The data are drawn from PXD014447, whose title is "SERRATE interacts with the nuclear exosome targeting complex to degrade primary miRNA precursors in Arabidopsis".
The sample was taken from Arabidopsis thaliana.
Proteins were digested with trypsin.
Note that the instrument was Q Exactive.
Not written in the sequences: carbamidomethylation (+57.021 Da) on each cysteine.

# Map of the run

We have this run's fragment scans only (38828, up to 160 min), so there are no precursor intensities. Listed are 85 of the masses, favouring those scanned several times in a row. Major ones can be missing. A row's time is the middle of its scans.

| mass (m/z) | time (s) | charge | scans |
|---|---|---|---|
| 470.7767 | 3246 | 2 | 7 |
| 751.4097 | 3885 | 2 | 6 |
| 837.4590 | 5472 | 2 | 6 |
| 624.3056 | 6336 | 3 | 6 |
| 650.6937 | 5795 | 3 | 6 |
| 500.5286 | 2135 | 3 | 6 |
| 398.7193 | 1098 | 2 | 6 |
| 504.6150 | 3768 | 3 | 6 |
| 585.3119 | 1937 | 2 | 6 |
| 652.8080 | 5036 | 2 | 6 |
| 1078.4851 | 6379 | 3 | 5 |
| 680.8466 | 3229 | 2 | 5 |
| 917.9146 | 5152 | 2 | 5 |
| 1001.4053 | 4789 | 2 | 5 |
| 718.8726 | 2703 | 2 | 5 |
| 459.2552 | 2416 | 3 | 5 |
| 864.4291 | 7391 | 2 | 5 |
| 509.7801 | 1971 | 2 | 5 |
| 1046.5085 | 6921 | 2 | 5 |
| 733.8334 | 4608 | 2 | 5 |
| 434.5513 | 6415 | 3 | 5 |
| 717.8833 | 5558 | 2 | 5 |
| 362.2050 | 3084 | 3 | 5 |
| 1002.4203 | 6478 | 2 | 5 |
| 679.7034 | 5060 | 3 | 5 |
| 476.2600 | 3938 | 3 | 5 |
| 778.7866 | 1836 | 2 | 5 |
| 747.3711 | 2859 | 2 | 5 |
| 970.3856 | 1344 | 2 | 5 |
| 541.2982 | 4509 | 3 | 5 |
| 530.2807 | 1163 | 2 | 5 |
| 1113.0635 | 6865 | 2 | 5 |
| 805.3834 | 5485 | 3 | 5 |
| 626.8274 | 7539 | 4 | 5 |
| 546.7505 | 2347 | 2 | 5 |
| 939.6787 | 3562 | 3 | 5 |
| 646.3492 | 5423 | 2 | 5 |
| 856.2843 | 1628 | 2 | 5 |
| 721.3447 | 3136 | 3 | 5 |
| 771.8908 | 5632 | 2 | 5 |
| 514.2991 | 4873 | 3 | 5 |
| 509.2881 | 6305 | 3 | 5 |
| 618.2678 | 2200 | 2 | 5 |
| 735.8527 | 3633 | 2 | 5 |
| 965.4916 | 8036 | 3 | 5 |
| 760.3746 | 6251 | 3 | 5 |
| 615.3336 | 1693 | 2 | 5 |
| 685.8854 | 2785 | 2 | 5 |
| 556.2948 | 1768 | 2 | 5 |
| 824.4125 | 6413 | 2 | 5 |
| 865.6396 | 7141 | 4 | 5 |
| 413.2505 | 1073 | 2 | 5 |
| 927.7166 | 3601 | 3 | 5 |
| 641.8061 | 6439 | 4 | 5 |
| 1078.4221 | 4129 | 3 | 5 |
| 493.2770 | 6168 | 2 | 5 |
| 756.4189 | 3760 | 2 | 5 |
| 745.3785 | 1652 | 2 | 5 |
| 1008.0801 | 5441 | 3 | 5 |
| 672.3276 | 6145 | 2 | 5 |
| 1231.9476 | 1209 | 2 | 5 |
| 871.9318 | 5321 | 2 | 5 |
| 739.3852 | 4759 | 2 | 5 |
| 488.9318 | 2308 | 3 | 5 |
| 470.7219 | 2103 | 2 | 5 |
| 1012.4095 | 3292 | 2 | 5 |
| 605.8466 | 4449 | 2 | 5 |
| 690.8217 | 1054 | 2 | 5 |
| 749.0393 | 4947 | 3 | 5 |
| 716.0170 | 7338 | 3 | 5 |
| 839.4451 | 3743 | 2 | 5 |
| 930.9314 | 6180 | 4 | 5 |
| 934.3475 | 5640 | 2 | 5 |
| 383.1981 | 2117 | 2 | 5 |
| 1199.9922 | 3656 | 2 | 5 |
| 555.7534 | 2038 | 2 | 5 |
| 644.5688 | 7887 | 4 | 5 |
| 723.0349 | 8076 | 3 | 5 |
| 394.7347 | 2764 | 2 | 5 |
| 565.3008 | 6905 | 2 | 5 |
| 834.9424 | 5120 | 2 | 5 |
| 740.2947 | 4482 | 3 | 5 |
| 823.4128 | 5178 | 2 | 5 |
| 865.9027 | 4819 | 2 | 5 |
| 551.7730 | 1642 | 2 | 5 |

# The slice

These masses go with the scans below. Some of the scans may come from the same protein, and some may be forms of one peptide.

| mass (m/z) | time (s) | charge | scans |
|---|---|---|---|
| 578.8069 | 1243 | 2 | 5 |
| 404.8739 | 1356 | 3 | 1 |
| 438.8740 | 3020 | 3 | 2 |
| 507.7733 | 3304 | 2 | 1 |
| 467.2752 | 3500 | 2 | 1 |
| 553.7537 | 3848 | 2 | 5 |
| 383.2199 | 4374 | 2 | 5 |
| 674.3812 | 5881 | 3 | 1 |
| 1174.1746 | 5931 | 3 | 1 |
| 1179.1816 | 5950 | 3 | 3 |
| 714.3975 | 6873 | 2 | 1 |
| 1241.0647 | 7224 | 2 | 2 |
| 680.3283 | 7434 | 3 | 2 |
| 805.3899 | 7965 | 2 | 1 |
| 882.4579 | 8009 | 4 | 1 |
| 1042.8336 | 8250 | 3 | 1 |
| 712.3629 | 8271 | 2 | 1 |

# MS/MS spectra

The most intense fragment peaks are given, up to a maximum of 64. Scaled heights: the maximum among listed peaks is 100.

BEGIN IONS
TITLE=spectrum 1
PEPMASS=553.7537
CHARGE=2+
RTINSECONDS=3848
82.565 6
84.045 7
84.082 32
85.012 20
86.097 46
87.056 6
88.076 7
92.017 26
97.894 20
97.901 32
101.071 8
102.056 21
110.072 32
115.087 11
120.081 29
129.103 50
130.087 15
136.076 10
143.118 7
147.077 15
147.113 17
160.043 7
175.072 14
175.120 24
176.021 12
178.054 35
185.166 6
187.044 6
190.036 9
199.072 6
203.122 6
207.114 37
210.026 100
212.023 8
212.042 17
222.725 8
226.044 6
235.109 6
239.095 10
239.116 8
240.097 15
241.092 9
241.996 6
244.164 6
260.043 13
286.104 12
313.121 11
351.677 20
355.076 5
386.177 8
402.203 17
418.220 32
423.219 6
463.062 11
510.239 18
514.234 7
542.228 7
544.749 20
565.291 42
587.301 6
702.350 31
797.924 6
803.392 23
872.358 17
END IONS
Matches: {"SSETHFGWR": "firm, 99%"}
Fragment assignments:
84.045,E-H2O immonium
102.056,E immonium
110.072,H immonium
120.081,F immonium
147.077,a2
175.072,b2
175.120,y1
286.104,b3-H2O
351.677,y5++
402.203,y6++
418.220,y3
510.239,y8++
542.228,b5
544.749,prec-H2O++
565.291,y4
702.350,y5
803.392,y6

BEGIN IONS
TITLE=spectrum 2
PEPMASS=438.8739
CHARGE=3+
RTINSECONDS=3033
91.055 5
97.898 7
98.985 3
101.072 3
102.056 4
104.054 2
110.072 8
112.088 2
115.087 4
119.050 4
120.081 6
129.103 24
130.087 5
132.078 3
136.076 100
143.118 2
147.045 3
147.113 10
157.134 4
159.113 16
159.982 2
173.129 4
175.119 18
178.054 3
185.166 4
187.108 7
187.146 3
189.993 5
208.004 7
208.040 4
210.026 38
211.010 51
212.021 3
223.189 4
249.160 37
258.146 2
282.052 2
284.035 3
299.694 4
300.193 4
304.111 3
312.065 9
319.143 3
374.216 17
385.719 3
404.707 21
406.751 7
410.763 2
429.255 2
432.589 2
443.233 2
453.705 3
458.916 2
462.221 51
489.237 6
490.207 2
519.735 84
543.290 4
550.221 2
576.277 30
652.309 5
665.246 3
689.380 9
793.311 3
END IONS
Matches: {"YIDDRYDGAAR": "firm, 99%"}
Fragment assignments:
112.088,R-NH3 immonium
136.076,Y immonium
175.119,y1
249.160,a2
374.216,y4
404.707,y7++
453.705,y8-NH3++
462.221,y8++
519.735,y9++
576.277,y10++
652.309,y6

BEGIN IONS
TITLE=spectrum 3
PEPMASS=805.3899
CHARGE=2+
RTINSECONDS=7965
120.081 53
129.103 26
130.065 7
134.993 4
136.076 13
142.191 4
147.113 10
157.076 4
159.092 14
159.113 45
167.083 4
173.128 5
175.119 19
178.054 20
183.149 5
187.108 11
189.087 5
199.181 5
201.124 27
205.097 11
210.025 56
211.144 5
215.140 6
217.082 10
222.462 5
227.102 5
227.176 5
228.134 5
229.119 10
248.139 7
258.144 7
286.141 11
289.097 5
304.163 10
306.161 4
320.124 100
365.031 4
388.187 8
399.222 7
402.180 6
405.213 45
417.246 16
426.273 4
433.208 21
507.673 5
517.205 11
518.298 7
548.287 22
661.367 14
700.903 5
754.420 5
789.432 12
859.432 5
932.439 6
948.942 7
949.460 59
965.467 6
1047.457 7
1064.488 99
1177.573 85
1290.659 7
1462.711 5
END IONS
Matches: {"FGDILDCQIMLER": "firm, 99%"}
Fragment assignments:
120.081,F immonium
175.119,y1
199.181,int(IL-CO)
201.124,int(DI-CO)
205.097,b2
227.176,int(IL)
229.119,int(DI)
286.141,int(GDI)
289.097,int(CQ)
304.163,y2
320.124,b3
399.222,int(GDIL)
402.180,int(CQI)
405.213,a4
417.246,y3
433.208,b4
517.205,int(LDCQ)
548.287,y4
661.367,y5
789.432,y6
932.439,y7-NH3
949.460,y7
1047.457,y8-NH3
1064.488,y8
1177.573,y9
1290.659,y10
1462.711,y12

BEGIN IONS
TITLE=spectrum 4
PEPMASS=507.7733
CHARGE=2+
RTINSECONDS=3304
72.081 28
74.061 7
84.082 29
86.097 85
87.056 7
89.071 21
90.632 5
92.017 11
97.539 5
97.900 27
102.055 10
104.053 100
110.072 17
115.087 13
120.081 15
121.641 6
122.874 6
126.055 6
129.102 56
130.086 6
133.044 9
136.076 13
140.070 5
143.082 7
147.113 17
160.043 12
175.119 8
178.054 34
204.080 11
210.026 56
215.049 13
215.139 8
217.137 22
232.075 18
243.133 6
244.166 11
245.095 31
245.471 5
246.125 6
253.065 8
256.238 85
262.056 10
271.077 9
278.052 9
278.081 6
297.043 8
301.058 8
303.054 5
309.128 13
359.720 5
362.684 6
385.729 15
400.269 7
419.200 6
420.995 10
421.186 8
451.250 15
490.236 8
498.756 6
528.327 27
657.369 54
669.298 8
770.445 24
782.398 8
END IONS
Matches: {"[Acetyl]-AMIEQRPK": "firm, 99%"}
Fragment assignments:
84.082,K-NH3 immonium
86.097,L/I immonium
102.055,E immonium
104.053,M immonium
129.102,y1-H2O
130.086,y1-NH3
147.113,y1
244.166,y2
245.095,b2
385.729,y6++
400.269,y3
451.250,y7++
528.327,y4
657.369,y5
770.445,y6

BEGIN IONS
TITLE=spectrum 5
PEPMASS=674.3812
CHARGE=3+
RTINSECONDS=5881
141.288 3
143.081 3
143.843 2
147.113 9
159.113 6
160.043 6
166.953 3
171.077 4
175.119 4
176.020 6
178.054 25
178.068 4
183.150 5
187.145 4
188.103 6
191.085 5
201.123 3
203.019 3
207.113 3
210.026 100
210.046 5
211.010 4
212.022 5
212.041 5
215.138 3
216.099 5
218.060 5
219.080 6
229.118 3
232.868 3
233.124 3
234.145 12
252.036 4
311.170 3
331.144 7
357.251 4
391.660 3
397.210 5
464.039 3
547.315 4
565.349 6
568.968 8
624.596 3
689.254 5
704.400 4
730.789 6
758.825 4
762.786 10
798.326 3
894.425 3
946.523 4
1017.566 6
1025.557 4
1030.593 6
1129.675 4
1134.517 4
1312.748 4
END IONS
Matches: none found

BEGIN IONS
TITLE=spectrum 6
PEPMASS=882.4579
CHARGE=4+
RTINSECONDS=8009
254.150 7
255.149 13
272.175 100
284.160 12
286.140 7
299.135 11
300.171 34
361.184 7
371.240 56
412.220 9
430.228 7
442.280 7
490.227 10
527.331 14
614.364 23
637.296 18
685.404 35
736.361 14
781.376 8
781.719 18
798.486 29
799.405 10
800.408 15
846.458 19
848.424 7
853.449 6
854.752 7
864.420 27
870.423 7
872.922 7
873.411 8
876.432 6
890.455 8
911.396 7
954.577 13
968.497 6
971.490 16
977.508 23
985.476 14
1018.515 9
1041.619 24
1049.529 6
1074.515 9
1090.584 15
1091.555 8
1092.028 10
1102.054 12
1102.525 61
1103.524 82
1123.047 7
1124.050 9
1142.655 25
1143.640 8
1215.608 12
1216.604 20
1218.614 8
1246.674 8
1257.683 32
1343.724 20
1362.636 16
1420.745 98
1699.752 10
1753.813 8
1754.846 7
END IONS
Matches: {"NTTIPTKKEQVFSTYSDNQPGVLIQVFEGER at M+1": "good, 90%"}
Fragment assignments:
299.135,b3-H2O
361.184,y3
412.220,b4-H2O
430.228,b4
490.227,y4
637.296,y5
736.361,y6
864.420,y7
977.508,y8
1090.584,y9
1092.028,b19++
1218.614,b22++
1246.674,y11
1343.724,y12

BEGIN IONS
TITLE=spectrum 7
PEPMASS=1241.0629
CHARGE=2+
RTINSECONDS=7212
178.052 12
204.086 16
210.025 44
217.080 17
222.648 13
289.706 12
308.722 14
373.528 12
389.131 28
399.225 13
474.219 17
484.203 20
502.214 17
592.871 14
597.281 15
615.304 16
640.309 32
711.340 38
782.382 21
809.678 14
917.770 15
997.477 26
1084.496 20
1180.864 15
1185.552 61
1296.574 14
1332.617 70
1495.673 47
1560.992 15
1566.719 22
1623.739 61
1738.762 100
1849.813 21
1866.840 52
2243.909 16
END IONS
Matches: {"SEGDLLQN[Deamidated]GAYFTSSGAAASGSYAR": "firm, 99%"}
Fragment assignments:
217.080,b2
389.131,b4
399.225,int(GDLL)
474.219,a5
484.203,b5-H2O
502.214,b5
597.281,b6-H2O
615.304,b6
640.309,y6
711.340,y7
782.382,y8
997.477,y11
1084.496,y12
1185.552,y13
1296.574,b12
1332.617,y14
1495.673,y15
1566.719,y16
1623.739,y17
1738.762,y18
1849.813,y19-NH3
1866.840,y19

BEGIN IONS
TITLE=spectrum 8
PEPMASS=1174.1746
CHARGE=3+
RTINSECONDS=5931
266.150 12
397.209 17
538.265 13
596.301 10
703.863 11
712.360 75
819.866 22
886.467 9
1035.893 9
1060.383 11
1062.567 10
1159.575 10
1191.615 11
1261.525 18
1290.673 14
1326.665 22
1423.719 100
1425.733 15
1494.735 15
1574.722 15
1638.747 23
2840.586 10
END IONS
Matches: {"MYQGGAGGEAGGPGASGMDEDEAPPASGGAGPKIEEVD at M+2": "tentative, 60%"}
Fragment assignments:
266.150,int(APP)
712.360,y15++
886.467,y8
1261.525,b15
1326.665,y14
1423.719,y15
1494.735,y16

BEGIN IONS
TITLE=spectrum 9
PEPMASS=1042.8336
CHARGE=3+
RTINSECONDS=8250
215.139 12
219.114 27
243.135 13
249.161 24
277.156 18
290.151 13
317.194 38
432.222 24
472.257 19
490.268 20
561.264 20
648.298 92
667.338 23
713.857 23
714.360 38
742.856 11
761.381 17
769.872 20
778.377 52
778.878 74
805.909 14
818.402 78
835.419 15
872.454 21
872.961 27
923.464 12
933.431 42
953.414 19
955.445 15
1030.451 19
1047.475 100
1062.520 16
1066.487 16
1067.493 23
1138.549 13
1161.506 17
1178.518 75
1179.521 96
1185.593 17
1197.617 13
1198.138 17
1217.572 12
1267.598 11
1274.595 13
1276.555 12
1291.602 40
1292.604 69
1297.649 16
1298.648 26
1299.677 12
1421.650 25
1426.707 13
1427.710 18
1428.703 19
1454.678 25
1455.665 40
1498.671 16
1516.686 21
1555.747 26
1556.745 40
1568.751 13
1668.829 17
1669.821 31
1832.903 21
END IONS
Matches: {"SEGDLLQNGAYFTSSGAAASGSYARASSLSAK at M+2": "speculative, 25%", "SEGDLLQN[Deamidated]GAYFTSSGAAASGSYARASSLSAK at M+1": "speculative, 5%"}
Fragment assignments for the leading candidate:
713.857,y15++
714.360,y15++ iso1
1197.617,y12
1426.707,y15
1427.710,y15 iso1
1428.703,y15 iso2
1454.678,y30++

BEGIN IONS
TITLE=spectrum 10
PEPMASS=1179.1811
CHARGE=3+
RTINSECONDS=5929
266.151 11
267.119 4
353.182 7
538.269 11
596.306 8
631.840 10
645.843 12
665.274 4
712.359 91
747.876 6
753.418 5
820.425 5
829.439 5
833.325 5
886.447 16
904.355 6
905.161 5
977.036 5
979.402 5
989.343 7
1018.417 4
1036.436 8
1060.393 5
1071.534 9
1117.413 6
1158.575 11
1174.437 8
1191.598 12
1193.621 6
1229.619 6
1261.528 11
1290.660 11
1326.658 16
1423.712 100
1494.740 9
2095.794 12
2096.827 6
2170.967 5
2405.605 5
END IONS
Matches: {"MYQGGAGGEAGGPGASGM[Oxidation]DEDEAPPASGGAGPKIEEVD at M+1": "fair, 70%", "MYQGGAGGEAGGP[Oxidation]GASGMDEDEAPPASGGAGPKIEEVD at M+1": "speculative, 15%"}
Fragment assignments for the leading candidate:
266.151,int(APP)
267.119,a2
353.182,int(PPAS)
665.274,b7
712.359,y15++
747.876,y16++
829.439,y7
833.325,b9-H2O
886.447,y8
904.355,b10-H2O
979.402,b11
1018.417,b12-H2O
1036.436,b12
1071.534,y11
1158.575,y12
1229.619,y13
1261.528,b15
1326.658,y14
1423.712,y15
1494.740,y16

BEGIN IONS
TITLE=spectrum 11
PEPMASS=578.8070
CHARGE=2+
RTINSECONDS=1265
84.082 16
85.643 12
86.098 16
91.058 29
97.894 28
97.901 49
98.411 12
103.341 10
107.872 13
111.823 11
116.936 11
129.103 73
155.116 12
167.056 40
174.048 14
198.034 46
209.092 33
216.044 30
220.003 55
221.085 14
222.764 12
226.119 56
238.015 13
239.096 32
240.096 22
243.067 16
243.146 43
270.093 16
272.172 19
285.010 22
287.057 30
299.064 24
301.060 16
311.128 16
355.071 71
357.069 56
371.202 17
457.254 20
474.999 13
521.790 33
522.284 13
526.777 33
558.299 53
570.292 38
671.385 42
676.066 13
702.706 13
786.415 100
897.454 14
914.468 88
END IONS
Matches: {"NKQDITGQPR": "firm, 99%"}
Fragment assignments:
84.082,K-NH3 immonium
86.098,L/I immonium
226.119,b2-NH3
243.146,b2
272.172,y2
371.202,b3
457.254,y4
521.790,y9++
558.299,y5
570.292,prec-NH3++
671.385,y6
786.415,y7
897.454,y8-NH3
914.468,y8

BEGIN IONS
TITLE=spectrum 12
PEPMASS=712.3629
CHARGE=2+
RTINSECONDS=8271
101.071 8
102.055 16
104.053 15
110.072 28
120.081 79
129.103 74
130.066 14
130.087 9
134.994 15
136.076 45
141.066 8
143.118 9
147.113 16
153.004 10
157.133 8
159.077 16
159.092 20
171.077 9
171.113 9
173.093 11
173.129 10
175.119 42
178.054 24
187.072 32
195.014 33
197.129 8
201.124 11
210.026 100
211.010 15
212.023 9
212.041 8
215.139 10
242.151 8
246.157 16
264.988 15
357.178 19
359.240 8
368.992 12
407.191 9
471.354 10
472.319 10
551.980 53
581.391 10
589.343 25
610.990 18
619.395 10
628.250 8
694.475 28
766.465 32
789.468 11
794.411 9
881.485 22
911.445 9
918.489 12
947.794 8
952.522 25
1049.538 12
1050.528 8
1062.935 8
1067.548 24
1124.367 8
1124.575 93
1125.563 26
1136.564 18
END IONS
Matches: {"DAIGDADFFLIAR": "firm, 99%"}
Fragment assignments:
120.081,F immonium
159.077,a2
175.119,y1
187.072,b2
242.151,int(AIG)
246.157,y2
357.178,b4
359.240,y3
472.319,y4
619.395,y5
766.465,y6
881.485,y7
952.522,y8
1049.538,y9-H2O
1050.528,y9-NH3
1067.548,y9
1124.575,y10

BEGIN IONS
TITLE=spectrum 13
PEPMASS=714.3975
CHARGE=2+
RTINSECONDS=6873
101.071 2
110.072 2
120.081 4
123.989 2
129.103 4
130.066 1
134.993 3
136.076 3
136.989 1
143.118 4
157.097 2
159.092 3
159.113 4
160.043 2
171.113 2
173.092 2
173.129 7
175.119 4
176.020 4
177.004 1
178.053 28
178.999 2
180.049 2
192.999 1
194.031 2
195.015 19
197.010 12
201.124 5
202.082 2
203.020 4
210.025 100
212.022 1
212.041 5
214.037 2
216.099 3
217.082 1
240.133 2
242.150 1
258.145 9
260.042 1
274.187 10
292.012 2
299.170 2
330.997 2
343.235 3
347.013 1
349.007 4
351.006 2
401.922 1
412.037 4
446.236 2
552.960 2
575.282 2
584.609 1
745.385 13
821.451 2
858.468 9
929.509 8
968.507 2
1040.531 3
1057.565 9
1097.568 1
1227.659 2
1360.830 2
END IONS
Matches: {"SLGIQAIGLEGDVR": "firm, 99%"}
Fragment assignments:
101.071,Q immonium
173.129,a2
175.119,y1
201.124,b2
240.133,b3-H2O
242.150,int(AIG)
258.145,b3
274.187,y2
299.170,int(GIQ)
446.236,y4
575.282,y5
745.385,y7
858.468,y8
929.509,y9
1040.531,y10-NH3
1057.565,y10
1227.659,y12

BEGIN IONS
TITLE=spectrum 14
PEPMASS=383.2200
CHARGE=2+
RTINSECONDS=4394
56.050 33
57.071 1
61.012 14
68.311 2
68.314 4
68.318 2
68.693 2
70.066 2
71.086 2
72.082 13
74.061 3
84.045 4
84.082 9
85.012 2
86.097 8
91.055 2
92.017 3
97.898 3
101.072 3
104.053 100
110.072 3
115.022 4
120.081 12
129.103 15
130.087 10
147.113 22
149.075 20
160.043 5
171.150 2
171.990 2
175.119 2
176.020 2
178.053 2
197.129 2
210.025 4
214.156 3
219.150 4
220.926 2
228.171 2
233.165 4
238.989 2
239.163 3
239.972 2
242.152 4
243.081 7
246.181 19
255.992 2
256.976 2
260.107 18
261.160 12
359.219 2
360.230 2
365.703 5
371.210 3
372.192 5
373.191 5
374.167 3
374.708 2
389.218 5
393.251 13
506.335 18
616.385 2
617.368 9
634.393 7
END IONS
Matches: {"MGIAFVK": "fair, 75%", "MGAIFVK": "speculative, 10%"}
Fragment assignments for the leading candidate:
72.082,V immonium
84.082,K-NH3 immonium
86.097,L/I immonium
104.053,M immonium
120.081,F immonium
129.103,y1-H2O
130.087,y1-NH3
147.113,y1
228.171,y2-H2O
242.152,int(GIA)
246.181,y2
373.191,b4
374.708,prec-NH3++
389.218,int(GIAF)
393.251,y3
617.368,y6-NH3
634.393,y6

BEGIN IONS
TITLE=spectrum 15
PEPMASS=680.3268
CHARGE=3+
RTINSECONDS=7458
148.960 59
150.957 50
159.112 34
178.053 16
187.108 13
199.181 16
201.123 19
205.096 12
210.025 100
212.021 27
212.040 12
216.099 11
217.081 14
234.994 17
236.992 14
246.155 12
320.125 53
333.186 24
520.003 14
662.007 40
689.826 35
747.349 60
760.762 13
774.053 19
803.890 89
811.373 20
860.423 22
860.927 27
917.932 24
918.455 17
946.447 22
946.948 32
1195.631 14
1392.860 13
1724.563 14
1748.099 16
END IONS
Matches: {"FGDILDCQIMLERDTGR": "good, 90%"}
Fragment assignments:
205.096,b2
216.099,y4-NH3++
320.125,b3
333.186,y3
689.826,y11++
747.349,y12++
803.890,y13++
860.423,y14++
860.927,y14++ iso1
917.932,y15++
946.447,y16++
946.948,y16++ iso1

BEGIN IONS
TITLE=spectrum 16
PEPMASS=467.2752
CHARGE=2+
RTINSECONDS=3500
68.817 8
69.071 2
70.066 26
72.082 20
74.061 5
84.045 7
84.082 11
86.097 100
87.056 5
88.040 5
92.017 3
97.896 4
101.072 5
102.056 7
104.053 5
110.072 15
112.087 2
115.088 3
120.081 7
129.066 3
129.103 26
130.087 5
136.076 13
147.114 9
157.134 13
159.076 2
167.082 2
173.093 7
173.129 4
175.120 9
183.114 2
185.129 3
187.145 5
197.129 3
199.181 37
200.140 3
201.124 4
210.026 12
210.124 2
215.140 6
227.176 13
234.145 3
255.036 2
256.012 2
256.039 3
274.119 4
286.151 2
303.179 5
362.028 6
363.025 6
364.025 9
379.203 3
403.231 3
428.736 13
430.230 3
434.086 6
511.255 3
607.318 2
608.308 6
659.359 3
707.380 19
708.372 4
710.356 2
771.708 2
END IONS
Matches: no reliable match

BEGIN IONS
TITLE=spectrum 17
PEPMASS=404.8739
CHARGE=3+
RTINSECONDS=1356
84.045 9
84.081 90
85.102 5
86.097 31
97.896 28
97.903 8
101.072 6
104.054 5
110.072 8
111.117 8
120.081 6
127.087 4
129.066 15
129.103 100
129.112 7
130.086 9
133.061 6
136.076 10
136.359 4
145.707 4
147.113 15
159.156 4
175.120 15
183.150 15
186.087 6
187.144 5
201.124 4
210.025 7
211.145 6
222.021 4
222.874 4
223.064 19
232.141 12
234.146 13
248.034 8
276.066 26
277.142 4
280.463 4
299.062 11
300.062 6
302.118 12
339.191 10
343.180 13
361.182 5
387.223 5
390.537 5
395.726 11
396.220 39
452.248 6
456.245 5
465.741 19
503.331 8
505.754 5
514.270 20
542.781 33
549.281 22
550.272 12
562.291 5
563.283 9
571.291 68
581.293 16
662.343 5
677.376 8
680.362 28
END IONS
Matches: {"AGGPIRGGGEEGR": "firm, 99%"}
Fragment assignments:
84.045,E-H2O immonium
86.097,L/I immonium
101.072,a2
129.066,b2
175.120,y1
186.087,b3
232.141,y2
343.180,y10+++
361.182,y3
396.220,b5
465.741,y9++
505.754,y10-NH3++
514.270,y10++
542.781,y11++
562.291,y12-H2O++
571.291,y12++

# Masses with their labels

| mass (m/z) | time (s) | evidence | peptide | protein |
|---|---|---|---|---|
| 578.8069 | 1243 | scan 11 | NKQDITGQPR | HSP70-2 |
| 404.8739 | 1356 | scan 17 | AGGPIRGGGEEGR | RZ1C |
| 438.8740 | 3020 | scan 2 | YIDDRYDGAAR | RZ1C |
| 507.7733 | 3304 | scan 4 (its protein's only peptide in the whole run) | [Acetyl]-AMIEQRPK | Pyruvate kinase (A0A178UH02) (rests on one peptide) |
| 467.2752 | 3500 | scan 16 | no label | - |
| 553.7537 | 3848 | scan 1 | SSETHFGWR | At1g04680 |
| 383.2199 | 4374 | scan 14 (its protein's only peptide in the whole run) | MGIAFVK (uncertain) | JAL16 (or a close relative), if the peptide is right (rests on one peptide) |
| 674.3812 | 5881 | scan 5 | no label | - |
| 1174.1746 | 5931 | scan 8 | MYQGGAGGEAGGPGASGMDEDEAPPASGGAGPKIEEVD at M+2 (uncertain) | HSP70-2, if the peptide is right |
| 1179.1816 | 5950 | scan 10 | MYQGGAGGEAGGPGASGM[Oxidation]DEDEAPPASGGAGPKIEEVD at M+1 (site uncertain) | HSP70-2 |
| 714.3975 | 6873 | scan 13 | SLGIQAIGLEGDVR | At3g12800 |
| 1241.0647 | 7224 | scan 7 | SEGDLLQN[Deamidated]GAYFTSSGAAASGSYAR | At1g04680 |
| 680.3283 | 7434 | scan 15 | FGDILDCQIMLERDTGR | RZ1C |
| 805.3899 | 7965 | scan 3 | FGDILDCQIMLER | RZ1C |
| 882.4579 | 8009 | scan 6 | NTTIPTKKEQVFSTYSDNQPGVLIQVFEGER at M+1 | HSP70-2 |
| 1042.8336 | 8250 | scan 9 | SEGDLLQNGAYFTSSGAAASGSYARASSLSAK at M+2 (only a guess) | At1g04680, if the peptide is right |
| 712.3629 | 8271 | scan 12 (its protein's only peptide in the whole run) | DAIGDADFFLIAR | Carboxyvinyl-carboxyphosphonate phosphorylmutase, chloroplastic (A0A5S9VFC2) (rests on one peptide) |

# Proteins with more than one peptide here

- Scans 1 and 7: 2 peptides of Probable pectate lyase 1 (At1g04680, Q940Q1). These scans cover residues 215-223 and 375-399 of its 431 residues. Scan 9 may belong here too.
- Scans 2, 3, 15 and 17: 4 peptides of Glycine-rich RNA-binding protein RZ1C (RZ1C, Q8RWN5). These scans cover residues 30-46, 184-194 and 267-279 of its 310 residues.
- Scans 6, 10 and 11: 3 peptides of Heat shock 70 kDa protein 2 (HSP70-2, P22954). These scans cover residues 255-264, 423-453 and 616-653 of its 653 residues. Scan 8 may belong here too.